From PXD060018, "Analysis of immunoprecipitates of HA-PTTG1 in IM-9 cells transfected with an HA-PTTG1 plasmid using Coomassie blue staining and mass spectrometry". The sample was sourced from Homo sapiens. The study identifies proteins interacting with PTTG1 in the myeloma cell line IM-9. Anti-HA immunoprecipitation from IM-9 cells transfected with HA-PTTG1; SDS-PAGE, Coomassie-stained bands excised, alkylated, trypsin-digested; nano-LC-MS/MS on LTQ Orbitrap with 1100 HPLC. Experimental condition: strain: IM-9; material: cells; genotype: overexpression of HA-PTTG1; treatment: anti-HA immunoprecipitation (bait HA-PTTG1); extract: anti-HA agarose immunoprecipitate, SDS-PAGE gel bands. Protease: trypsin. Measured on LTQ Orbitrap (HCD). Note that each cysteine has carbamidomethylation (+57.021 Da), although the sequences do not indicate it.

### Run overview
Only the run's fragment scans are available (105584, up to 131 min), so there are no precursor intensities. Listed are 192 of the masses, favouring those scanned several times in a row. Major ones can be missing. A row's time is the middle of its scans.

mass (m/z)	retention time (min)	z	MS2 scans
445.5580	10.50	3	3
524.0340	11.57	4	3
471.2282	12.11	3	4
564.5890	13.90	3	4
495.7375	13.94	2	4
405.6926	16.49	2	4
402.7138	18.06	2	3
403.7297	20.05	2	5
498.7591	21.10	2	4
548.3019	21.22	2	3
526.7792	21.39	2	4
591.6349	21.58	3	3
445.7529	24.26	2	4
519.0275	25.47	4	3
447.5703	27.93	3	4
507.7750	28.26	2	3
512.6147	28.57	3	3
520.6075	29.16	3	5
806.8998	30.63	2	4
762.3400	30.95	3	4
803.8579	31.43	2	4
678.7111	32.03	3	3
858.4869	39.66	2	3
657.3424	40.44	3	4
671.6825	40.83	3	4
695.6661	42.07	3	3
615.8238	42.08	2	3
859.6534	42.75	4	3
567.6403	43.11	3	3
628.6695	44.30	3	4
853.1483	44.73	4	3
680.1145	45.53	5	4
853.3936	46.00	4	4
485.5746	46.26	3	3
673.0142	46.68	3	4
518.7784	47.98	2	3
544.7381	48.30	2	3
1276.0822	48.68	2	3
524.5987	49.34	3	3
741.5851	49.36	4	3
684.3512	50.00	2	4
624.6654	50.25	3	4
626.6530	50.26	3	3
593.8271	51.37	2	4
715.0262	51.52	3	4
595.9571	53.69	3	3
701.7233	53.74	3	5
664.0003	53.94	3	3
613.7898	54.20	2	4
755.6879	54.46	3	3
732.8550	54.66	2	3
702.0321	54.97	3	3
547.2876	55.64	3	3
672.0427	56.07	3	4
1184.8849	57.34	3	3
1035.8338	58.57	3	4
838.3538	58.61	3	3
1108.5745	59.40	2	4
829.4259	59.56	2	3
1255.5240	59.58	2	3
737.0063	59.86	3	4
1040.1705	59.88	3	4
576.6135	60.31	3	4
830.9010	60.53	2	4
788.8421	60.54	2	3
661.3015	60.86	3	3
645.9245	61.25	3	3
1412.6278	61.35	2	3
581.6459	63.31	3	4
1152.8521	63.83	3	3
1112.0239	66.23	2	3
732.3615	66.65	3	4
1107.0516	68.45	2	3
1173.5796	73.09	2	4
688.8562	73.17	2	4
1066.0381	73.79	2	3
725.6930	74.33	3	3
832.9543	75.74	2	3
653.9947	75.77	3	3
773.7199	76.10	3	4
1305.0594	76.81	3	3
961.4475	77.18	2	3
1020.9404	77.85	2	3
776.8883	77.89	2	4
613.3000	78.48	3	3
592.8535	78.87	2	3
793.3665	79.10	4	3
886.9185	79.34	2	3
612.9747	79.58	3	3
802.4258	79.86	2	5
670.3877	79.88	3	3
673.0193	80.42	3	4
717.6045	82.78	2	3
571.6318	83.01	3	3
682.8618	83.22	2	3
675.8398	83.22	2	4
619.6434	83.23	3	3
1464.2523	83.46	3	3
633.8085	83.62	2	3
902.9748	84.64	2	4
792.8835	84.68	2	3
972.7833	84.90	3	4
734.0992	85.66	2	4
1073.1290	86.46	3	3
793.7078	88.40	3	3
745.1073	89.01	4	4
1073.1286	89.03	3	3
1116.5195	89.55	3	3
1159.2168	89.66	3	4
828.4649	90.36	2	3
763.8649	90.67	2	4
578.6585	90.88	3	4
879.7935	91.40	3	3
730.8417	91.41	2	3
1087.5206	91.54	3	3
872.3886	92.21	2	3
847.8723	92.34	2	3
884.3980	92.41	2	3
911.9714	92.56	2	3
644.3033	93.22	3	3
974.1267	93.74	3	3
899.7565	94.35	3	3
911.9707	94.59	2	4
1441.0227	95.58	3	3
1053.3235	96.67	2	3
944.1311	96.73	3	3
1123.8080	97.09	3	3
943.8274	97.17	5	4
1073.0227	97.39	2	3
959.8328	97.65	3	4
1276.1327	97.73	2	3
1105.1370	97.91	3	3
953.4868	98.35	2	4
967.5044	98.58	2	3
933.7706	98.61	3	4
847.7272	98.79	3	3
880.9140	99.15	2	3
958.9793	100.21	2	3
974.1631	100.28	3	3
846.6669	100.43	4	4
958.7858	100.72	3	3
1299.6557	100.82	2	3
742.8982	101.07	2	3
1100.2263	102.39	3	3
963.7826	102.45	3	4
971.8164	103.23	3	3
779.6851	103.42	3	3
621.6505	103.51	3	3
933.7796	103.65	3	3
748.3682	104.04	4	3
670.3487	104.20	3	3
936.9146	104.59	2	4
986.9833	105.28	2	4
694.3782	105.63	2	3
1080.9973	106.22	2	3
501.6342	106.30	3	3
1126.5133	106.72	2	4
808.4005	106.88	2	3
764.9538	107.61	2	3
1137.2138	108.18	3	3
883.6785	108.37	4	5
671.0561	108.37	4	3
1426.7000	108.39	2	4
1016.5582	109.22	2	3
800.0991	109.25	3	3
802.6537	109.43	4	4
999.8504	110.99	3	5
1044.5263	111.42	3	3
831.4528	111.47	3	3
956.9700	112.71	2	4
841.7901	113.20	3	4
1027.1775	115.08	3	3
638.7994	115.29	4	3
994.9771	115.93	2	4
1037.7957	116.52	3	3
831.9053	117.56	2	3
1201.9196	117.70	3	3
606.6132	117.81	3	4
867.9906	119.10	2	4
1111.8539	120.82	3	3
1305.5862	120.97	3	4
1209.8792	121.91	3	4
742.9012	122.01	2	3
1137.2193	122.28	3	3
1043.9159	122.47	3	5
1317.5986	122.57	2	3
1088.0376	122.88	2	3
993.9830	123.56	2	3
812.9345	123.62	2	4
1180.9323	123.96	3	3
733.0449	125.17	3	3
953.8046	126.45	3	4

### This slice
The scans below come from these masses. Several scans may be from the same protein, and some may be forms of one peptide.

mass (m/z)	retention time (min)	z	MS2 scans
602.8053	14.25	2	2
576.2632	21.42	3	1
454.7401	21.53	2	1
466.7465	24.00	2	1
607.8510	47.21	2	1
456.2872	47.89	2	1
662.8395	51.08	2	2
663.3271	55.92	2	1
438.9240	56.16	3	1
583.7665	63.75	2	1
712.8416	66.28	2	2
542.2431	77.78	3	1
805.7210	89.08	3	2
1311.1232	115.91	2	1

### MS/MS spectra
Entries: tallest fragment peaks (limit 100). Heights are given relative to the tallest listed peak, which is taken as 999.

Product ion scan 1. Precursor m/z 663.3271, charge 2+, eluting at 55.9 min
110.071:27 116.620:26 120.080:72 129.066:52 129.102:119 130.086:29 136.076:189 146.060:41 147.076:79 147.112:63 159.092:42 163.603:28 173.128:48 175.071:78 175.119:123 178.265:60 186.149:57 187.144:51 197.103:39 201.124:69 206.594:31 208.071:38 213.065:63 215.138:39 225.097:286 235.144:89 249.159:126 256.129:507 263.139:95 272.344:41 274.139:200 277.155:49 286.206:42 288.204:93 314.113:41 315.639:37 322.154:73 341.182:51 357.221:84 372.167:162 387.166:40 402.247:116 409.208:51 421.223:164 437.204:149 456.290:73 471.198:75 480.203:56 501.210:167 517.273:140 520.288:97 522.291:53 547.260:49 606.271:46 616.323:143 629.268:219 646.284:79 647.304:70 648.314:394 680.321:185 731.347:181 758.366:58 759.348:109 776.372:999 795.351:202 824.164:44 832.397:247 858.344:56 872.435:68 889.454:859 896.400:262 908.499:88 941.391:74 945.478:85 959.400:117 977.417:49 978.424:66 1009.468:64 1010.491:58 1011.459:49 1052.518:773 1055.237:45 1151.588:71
Interpreted peaks:
y1	175.119
y2	288.204
y3	402.247
y4	517.273
y5	648.314
y6	776.372
y7	889.454
y8	1052.518
y9	1151.588
b2	175.071
b3	274.139
b4	437.204
y6-17	759.348
y7-17	872.435
b3-18	256.129
a2	147.076
a4	409.208
VY-28 internal	235.144
YL-28 internal	249.159
VY internal	263.139
YL internal	277.155
immonium Y	136.076
Proposed sequence: SSVYLQMN(deam)NLR [fairly high]

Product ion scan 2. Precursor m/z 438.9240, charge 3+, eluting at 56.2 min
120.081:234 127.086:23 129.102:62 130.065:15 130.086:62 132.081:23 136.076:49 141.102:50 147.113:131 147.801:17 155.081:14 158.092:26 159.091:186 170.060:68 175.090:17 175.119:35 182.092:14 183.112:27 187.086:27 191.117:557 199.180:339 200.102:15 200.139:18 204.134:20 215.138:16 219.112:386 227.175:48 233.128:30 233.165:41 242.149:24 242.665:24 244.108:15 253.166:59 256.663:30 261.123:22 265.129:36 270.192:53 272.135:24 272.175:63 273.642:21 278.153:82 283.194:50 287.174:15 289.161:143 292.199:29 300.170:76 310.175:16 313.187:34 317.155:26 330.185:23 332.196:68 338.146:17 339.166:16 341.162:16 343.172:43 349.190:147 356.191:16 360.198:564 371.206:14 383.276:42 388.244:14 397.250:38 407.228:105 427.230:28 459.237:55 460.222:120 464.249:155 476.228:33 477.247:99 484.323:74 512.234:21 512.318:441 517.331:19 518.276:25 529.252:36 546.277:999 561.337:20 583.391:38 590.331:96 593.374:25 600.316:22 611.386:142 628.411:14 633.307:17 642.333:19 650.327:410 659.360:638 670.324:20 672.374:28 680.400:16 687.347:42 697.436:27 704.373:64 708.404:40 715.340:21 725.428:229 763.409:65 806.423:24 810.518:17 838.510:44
Interpreted peaks:
y1	147.113
y2	278.153
y3	349.190
y4	477.247
y5	590.331
y6	704.373
b2	270.192
b3	383.276
b4	512.318
b4^2	256.663
b5	611.386
b6	725.428
b7	838.510
y1-18	129.102
y1-17	130.086
y2-17	261.123
y4-18	459.237
y4-17	460.222
y6-17	687.347
b2-17	253.166
b2-17^2	127.086
b5-18	593.374
b6-17	708.404
a4	484.323
a5	583.391
a6	697.436
a7	810.518
LQA internal	313.187
NLQ internal	356.191
NLQA internal	427.230
Proposed sequence: LRLEVNLQAMK [high]

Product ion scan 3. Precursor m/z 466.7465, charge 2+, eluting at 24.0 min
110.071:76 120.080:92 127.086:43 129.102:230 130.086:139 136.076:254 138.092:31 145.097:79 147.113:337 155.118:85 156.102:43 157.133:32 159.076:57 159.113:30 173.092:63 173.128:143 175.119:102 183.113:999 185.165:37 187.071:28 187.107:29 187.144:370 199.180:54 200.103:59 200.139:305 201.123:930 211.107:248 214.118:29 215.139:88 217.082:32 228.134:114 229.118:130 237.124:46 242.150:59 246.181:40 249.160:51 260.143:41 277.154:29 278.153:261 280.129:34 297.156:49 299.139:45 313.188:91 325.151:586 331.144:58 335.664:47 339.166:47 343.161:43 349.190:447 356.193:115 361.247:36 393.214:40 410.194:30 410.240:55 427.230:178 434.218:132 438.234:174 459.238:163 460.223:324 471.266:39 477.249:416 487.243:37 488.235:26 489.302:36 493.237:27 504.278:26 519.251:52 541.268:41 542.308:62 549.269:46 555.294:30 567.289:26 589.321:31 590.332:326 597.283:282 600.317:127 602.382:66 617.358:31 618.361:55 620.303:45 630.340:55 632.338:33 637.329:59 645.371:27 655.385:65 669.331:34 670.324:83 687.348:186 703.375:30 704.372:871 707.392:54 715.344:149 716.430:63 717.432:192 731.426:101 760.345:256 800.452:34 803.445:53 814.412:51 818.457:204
Compared with scan 2, the neutral mass is about 382.27 Da lighter. The peaks in common include scan 2's y1, y2, y3, y4, y5 and y6. Shifted by that mass: that scan's b5 to 229.118 (b2 here), b6 to 343.161 (b3 here).
Interpreted peaks:
y1	147.113
y2	278.153
y3	349.190
y4	477.249
y5	590.332
y6	704.372
y7	803.445
b2	229.118
b3	343.161
y1-18	129.102
y1-17	130.086
y2-18	260.143
y4-18	459.238
y4-17	460.223
y6-17	687.348
b2-18	211.107
b3-18	325.151
b4-18	438.234
b6-18	637.329
a2	201.123
QA internal	200.103
NL-28 internal	200.139
VN internal	214.118
NL internal	228.134
LQ internal	242.150
LQA internal	313.188
QAM internal	331.144
NLQ internal	356.193
NLQA internal	427.230
Proposed sequence: EVNLQAMK [high]

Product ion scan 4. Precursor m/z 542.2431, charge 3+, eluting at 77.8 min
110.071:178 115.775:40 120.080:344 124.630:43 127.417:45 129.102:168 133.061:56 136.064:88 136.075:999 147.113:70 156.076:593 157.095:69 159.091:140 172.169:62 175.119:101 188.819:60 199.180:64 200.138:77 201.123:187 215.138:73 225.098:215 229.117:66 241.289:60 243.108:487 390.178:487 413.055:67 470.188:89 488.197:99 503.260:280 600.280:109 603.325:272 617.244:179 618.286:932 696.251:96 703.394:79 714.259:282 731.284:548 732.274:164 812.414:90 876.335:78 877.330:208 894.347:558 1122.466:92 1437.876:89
Interpreted peaks:
y1	156.076
y2	243.108
y3	390.178
y4	503.260
y5	618.286
b4	488.197
b5	617.244
b6	731.284
b7	894.347
b9	1122.466
y2-18	225.098
y5-18	600.280
b4-18	470.188
b6-17	714.259
b7-18	876.335
b7-17	877.330
LD-28 internal	201.123
LD internal	229.117
immonium H	110.071
immonium F	120.080
immonium Y	136.075
Proposed sequence: KDDEENYLDLFSH [high]

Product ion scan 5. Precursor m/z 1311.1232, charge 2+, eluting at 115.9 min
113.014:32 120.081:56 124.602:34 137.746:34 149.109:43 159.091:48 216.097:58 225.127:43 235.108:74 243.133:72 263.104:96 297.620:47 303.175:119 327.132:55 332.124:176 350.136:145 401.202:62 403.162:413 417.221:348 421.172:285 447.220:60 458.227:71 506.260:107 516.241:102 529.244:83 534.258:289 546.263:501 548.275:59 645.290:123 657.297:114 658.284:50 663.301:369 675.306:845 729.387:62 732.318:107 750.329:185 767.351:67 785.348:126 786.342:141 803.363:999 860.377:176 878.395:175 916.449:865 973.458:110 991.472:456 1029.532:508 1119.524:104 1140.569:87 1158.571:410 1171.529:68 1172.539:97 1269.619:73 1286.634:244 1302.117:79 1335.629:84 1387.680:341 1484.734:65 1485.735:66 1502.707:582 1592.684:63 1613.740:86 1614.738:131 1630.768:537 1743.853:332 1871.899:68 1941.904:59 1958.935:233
Interpreted peaks:
y2	303.175
y3	417.221
y4	546.263
y5	675.306
y6	803.363
y7	916.449
y8	1029.532
y9	1158.571
y10	1286.634
y11	1387.680
y12	1502.707
y13	1630.768
y14	1743.853
y15	1871.899
y16	1958.935
b2	263.104
b3	350.136
b4	421.172
b5	534.258
b6	663.301
b7	750.329
b8	878.395
b9	991.472
b10	1119.524
y5-18	657.297
y5-17	658.284
y6-18	785.348
y6-17	786.342
y9-18	1140.569
y13-17	1613.740
y16-17	1941.904
b3-18	332.124
b4-18	403.162
b5-18	516.241
b6-18	645.290
b7-18	732.318
b8-18	860.377
b9-18	973.458
a2	235.108
a5	506.260
p-18^2	1302.117
SQ internal	216.097
LE internal	243.133
SALE internal	401.202
LESQ internal	458.227
immonium F	120.081
y13-17 M+1	1614.738
Proposed sequence: DFSALESQLQDTQELLQEENRQ [high]

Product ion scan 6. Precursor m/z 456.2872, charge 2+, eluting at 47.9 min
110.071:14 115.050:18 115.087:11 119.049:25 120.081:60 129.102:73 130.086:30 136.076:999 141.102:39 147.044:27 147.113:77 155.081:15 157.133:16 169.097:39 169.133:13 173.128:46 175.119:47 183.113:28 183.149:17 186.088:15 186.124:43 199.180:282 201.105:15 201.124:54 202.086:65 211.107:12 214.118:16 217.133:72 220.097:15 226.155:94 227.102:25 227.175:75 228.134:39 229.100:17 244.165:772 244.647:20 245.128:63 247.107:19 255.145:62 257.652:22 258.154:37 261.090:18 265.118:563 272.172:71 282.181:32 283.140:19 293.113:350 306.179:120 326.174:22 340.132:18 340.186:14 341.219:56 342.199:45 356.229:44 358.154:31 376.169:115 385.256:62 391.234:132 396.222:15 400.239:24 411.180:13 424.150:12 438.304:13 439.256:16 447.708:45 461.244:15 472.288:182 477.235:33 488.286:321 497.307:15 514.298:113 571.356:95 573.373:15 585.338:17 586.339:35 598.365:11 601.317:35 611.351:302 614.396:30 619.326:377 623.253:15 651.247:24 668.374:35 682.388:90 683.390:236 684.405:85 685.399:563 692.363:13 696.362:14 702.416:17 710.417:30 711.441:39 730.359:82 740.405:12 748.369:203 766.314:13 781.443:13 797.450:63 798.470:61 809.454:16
Interpreted peaks:
y1	147.113
y2	244.165
y3	341.219
b2	186.124
b5	571.356
y1-18	129.102
y1-17	130.086
y2-18	226.155
b2-17	169.097
Proposed sequence: KGKEKPPK [fairly high]

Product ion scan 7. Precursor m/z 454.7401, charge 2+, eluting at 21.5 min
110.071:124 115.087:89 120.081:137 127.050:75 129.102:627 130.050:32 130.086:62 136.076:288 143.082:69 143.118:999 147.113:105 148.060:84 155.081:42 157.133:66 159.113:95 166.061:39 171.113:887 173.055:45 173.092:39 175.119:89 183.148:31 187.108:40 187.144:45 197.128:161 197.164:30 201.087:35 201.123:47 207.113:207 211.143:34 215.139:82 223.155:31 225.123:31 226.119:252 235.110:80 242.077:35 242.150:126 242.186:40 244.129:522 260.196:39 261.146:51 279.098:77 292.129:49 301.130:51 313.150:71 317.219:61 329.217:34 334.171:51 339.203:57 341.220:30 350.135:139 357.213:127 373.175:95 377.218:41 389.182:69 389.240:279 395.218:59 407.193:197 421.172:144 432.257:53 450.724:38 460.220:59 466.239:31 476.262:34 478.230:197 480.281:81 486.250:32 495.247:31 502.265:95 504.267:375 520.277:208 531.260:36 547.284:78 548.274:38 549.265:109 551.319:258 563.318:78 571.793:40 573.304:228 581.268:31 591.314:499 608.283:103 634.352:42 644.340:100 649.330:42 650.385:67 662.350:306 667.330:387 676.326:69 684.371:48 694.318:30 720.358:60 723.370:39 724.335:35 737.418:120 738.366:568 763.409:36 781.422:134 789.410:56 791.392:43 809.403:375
Interpreted peaks:
y1	148.060
y2	261.146
y3	389.240
y4	504.267
y5	667.330
y5^2	334.171
y6	738.366
y7	809.403
b2	171.113
b3	242.150
y1-18	130.050
y6-18	720.358
y7-18	791.392
a2	143.118
AYD internal	350.135
DKL internal	357.213
YDK internal	407.193
AAYD internal	421.172
AYDK internal	478.230
YDKL internal	520.277
immonium Y	136.076
Proposed sequence: VAAYDKLE [high]

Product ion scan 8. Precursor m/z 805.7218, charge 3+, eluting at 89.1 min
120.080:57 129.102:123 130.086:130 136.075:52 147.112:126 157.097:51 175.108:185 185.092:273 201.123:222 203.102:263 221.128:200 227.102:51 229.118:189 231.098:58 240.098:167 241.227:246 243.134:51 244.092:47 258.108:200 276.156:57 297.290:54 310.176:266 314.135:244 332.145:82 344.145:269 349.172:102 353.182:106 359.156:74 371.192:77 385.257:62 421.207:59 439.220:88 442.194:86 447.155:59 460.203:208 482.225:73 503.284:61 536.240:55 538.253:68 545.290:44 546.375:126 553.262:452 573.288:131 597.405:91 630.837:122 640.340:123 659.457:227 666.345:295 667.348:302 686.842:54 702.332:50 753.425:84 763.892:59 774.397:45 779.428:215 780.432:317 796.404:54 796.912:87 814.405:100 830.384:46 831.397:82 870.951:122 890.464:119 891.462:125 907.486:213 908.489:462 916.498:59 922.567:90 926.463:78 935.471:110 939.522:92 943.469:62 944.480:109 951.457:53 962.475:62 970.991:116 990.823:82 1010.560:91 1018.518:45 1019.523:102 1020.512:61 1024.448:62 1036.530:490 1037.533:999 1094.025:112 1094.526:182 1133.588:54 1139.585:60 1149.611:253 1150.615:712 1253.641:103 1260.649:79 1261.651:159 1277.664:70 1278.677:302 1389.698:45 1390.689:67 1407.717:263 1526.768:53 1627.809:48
Interpreted peaks:
y2	276.156
y4	503.284
y5	640.340
y6	753.425
y8	939.522
y9	1010.560
y11	1253.641
y13	1526.768
y13^2	763.892
y14	1627.809
y14^2	814.405
y15^2	870.951
y16^2	935.471
y17^2	970.991
y19^2	1094.025
b2	229.118
b3	344.145
y16-18^2	926.463
y17-17^2	962.475
a2	201.123
y19^2 M+1	1094.526
Proposed sequence: VEDMAELTCLNEASVLHNLKE [high]

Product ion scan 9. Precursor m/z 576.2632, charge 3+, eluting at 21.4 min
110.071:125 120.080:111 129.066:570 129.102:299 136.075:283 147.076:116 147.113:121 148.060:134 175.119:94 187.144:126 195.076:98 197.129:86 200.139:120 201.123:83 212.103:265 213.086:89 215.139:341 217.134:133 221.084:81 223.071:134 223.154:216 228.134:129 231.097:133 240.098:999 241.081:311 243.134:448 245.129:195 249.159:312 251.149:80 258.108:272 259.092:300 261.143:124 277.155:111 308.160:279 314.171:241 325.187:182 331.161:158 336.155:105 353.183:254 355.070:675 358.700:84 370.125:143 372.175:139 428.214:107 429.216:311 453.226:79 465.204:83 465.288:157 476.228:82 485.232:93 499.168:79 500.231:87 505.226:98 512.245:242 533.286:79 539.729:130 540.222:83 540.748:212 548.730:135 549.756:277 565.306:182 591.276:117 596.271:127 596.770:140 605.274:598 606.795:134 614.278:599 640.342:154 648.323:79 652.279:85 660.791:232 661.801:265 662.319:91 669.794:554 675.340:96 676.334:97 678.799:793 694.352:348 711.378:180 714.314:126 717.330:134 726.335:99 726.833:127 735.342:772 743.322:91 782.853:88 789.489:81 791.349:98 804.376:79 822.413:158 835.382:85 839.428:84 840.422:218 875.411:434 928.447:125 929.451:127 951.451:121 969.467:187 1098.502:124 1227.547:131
Interpreted peaks:
y1	148.060
y2	261.143
y4	512.245
y5	640.342
y6	711.378
y7	840.422
y8	969.467
y8^2	485.232
y9	1098.502
y9^2	549.756
y10	1227.547
y10^2	614.278
y11^2	678.799
y12^2	735.342
b2	258.108
b4	500.231
y2-18	243.134
y6-17	694.352
y7-18	822.413
y8-18	951.451
y8-18^2	476.228
y9-18^2	540.748
y10-18^2	605.274
y11-18^2	669.794
y12-18^2	726.335
y12-17^2	726.833
b2-18	240.098
b2-17	241.081
b3-18	353.183
AK internal	200.139
NL internal	228.134
EE-28 internal	231.097
EE internal	259.092
LEE internal	372.175
immonium H	110.071
Proposed sequence: EQLEEEEEAKHNLE [high]

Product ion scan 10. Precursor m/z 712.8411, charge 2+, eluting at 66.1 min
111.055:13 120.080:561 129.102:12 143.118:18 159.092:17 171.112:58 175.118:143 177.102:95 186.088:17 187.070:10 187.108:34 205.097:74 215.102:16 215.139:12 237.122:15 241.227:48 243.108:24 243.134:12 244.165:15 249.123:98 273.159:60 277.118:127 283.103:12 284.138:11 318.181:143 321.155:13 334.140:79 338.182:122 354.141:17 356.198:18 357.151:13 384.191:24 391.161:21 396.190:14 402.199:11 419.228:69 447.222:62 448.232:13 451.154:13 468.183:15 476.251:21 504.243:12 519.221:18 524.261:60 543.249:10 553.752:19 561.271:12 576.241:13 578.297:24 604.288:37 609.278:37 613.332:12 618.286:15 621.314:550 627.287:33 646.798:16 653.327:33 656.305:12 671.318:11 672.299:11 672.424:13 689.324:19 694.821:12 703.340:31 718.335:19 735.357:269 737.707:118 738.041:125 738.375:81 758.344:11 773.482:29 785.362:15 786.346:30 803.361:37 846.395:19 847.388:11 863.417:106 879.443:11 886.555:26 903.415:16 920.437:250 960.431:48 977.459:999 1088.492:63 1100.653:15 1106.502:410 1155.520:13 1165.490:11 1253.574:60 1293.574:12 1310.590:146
Interpreted peaks: none made
Proposed sequence: not identified

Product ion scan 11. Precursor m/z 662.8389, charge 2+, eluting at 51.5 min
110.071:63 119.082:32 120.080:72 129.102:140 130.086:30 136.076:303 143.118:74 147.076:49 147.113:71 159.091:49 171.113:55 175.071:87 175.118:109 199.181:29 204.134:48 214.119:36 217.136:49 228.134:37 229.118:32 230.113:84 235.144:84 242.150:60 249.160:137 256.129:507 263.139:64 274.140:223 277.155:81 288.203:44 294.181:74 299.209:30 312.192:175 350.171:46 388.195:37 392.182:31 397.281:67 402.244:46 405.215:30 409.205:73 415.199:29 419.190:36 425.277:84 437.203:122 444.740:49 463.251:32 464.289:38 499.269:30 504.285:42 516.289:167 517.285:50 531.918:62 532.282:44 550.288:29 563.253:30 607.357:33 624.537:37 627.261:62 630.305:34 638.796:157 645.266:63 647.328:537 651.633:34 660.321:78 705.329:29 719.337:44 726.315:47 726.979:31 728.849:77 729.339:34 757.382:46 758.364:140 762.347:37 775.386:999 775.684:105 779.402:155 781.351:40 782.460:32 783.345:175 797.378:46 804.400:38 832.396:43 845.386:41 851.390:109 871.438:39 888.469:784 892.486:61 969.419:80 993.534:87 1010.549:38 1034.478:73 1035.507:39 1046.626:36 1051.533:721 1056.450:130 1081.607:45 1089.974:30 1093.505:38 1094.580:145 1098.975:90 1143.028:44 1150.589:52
Against scan 1, the neutral mass is about 0.98 Da lighter. Shared peaks include that scan's b2, b3, b4, y1, y2 and y3. Shifted by that mass: that scan's y4 to 516.289, y5 to 647.328, y6 to 775.386, y7 to 888.469, y8 to 1051.533.
Interpreted peaks:
y1	175.118
y2	288.203
y3	402.244
y4	516.289
y5	647.328
y6	775.386
y6^2	388.195
y7	888.469
y7^2	444.740
y8	1051.533
b2	175.071
b3	274.140
b4	437.203
b5	550.288
y5-17	630.305
y6-17	758.364
y7-17	871.438
b3-18	256.129
b4-18	419.190
a2	147.076
a4	409.205
NL internal	228.134
VY-28 internal	235.144
LQ internal	242.150
YL-28 internal	249.160
VY internal	263.139
YL internal	277.155
SVY internal	350.171
YLQ internal	405.215
SVYL internal	463.251
VYLQ internal	504.285
immonium Y	136.076
Proposed sequence: SSVYLQMNNLR [high]

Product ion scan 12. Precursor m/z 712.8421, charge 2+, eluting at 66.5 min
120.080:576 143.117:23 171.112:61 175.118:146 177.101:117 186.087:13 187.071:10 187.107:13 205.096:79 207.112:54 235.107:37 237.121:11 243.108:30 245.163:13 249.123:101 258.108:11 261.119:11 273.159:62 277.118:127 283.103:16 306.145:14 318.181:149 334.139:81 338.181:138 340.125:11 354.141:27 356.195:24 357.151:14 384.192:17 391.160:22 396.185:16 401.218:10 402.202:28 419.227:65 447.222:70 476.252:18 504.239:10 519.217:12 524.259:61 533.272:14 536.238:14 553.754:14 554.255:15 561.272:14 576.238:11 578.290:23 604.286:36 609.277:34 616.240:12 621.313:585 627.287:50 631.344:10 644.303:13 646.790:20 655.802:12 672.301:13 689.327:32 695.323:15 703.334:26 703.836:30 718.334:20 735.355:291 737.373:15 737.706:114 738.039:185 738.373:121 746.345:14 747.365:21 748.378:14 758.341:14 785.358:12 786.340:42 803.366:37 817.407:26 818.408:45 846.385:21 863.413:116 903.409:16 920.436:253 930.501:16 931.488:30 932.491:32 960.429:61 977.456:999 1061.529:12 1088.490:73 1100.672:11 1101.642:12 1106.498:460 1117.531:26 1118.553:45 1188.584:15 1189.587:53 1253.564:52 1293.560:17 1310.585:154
Interpreted peaks:
y1	175.118
y6	695.323
y8	863.413
y9	920.436
y10	977.456
y12	1189.587
b3	334.139
b4	447.222
b5	504.239
b6	561.272
y8-17	846.385
y9-17	903.409
y10-17	960.429
b12-17	1117.531
a3	306.145
a5	476.252
a6	533.272
p-18^2	703.334
p-17^2	703.836
GGA internal	186.087
Proposed sequence: M(ox)SVLGGAPGHNPDR with an M+1 precursor [high]

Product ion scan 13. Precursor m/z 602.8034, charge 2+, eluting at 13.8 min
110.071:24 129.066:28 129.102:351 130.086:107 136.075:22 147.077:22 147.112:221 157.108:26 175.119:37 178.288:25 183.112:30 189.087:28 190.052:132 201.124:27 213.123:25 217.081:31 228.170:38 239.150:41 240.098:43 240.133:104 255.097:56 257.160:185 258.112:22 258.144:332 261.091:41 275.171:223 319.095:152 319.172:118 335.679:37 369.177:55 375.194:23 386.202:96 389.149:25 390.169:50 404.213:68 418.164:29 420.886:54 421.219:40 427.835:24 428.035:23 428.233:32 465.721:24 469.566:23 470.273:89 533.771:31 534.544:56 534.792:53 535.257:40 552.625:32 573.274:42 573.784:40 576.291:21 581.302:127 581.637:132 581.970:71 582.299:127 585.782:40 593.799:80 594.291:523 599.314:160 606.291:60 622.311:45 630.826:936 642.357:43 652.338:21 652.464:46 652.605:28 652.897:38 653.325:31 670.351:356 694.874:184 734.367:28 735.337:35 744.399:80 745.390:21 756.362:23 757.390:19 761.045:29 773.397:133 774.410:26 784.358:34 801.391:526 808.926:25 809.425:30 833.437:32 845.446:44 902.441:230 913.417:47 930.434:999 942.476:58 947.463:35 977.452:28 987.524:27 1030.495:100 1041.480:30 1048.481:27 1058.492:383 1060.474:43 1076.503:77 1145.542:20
Interpreted peaks:
y1	147.112
y2	275.171
y3	404.213
y4	535.257
y5	606.291
y6	735.337
y8	977.452
b4	470.273
b5	599.314
b6	670.351
b6^2	335.679
b7	801.391
b8	930.434
b8^2	465.721
b9	1058.492
y1-18	129.102
y1-17	130.086
y2-18	257.160
y2-17	258.144
y3-18	386.202
y9-18	1030.495
b5-18	581.302
b6-18	652.338
b6-17	653.325
b7-17	784.358
a6	642.357
a7	773.397
a8	902.441
p-18^2	593.799
p-17^2	594.291
ME internal	261.091
MEQ internal	389.149
Proposed sequence: RALEEAMEQK [high]

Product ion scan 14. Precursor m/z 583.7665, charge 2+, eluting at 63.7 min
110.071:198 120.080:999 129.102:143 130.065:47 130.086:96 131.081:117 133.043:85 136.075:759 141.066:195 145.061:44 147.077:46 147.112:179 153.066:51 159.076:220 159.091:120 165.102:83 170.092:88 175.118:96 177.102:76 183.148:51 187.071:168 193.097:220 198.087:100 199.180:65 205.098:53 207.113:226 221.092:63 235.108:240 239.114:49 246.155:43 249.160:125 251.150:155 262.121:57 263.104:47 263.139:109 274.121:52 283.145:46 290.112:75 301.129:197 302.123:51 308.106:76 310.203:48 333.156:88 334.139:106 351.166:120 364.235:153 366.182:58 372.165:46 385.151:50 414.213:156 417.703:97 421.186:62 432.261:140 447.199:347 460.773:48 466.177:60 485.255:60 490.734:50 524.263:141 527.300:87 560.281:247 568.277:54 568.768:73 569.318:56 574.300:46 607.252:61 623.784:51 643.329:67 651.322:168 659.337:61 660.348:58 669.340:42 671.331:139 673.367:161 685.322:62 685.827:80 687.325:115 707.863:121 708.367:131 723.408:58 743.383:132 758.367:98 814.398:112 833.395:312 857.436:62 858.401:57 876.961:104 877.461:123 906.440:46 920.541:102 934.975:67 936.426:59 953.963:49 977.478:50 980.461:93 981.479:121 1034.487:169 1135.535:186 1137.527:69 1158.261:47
Interpreted peaks:
y2	147.077
y4	447.199
y5	560.281
y6	673.367
y7	833.395
y8	980.461
y8^2	490.734
b2	187.071
b3	334.139
b5	607.252
a2	159.076
IIH internal	364.235
HYA internal	372.165
IHY internal	414.213
FCI internal	421.186
CIIH internal	524.263
IIHY internal	527.300
immonium H	110.071
immonium F	120.080
immonium C(cam)	133.043
immonium Y	136.075
Proposed sequence: ADFCIIHYAG [high]

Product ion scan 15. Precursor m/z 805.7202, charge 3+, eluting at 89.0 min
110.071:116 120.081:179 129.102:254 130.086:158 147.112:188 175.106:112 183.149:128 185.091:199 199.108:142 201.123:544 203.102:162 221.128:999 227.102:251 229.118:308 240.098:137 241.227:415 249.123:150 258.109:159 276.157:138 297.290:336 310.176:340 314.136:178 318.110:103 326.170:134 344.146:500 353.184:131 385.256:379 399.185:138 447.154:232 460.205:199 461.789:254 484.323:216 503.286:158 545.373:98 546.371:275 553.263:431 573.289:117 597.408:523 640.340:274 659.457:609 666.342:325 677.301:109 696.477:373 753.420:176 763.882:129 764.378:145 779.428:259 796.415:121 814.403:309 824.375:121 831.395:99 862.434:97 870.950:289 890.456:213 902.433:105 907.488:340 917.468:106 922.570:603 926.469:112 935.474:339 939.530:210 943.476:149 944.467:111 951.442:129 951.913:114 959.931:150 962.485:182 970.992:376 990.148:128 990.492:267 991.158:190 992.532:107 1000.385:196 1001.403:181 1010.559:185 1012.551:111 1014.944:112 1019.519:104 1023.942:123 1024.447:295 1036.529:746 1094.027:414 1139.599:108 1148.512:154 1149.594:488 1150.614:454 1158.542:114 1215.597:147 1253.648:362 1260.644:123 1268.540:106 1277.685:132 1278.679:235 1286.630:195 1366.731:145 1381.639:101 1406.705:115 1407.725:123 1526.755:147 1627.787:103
The same precursor as scan 8 and at about the same time. Shared peaks include that scan's y13, y13^2, y14, y14^2, y15^2, y16^2, y17^2 and y19^2.
Interpreted peaks:
y2	276.157
y4	503.286
y5	640.340
y6	753.420
y8	939.530
y9	1010.559
y10	1139.599
y11	1253.648
y12	1366.731
y13	1526.755
y13^2	763.882
y14	1627.787
y14^2	814.403
y15^2	870.950
y16^2	935.474
y17^2	970.992
y18^2	1036.529
y19^2	1094.027
y20^2	1158.542
b2	229.118
b3	344.146
y15-17^2	862.434
y16-18^2	926.469
y17-17^2	962.485
a2	201.123
DMA internal	318.110
EDMA internal	447.154
immonium H	110.071
y13^2 M+1	764.378
Proposed sequence: VEDMAELTCLNEASVLHNLKE [high]

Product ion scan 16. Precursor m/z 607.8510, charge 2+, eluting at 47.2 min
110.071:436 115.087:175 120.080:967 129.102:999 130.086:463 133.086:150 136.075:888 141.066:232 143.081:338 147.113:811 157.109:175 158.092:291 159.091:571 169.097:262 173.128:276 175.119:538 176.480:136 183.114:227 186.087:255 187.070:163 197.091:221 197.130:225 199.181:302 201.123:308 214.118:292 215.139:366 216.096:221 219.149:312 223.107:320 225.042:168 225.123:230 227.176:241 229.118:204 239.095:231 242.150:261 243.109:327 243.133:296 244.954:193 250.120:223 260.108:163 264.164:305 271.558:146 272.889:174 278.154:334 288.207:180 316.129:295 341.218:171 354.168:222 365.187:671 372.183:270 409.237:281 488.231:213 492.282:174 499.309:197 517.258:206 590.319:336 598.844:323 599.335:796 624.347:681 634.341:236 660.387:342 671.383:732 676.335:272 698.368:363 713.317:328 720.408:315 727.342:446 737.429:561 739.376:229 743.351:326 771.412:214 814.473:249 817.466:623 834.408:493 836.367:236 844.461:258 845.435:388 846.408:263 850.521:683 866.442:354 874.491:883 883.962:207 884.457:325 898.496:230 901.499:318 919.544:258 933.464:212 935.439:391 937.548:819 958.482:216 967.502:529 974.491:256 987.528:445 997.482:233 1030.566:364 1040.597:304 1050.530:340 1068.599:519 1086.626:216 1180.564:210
Interpreted peaks:
y1	147.113
y2	278.154
y3	365.187
y6	720.408
b5	624.347
b6	737.429
b7	850.521
b8	937.548
b9	1068.599
y1-18	129.102
y1-17	130.086
y9-18	1040.597
b8-18	919.544
p-18^2	598.844
p-17^2	599.335
Proposed sequence: RQPIELLSMK [high]

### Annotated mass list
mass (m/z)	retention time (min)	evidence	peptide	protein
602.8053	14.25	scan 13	RALEEAMEQK	MYH9
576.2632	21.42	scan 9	EQLEEEEEAKHNLE	MYH9
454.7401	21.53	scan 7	VAAYDKLE	MYH9
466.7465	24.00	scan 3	EVNLQAMK	MYH9
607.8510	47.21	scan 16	RQPIELLSMK	BCAS2
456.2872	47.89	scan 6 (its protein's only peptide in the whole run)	KGKEKPPK	AEBP1 (rests on one peptide)
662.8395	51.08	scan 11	SSVYLQMNNLR	-
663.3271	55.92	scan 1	SSVYLQMN(deam)NLR	-
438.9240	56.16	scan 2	LRLEVNLQAMK	MYH9
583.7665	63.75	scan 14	ADFCIIHYAG	MYH9 (or a close relative)
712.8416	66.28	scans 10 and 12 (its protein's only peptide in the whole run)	M(ox)SVLGGAPGHNPDR with an M+1 precursor	ARHGAP36 (rests on one peptide)
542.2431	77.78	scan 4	KDDEENYLDLFSH	KHDRBS1
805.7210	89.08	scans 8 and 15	VEDMAELTCLNEASVLHNLKE	MYH9
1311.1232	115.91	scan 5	DFSALESQLQDTQELLQEENRQ	MYH9

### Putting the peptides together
- Scans 2, 3, 5, 7, 8, 9, 13, 14 and 15: 8 peptides of Myosin-9 (MYH9, P35579). These scans cover residues 83-103, 566-575, 1302-1323, 1343-1356, 1405-1412, 1483-1492 and 1556-1566 of its 1960 residues. 1 of the peptides could also come from a close relative.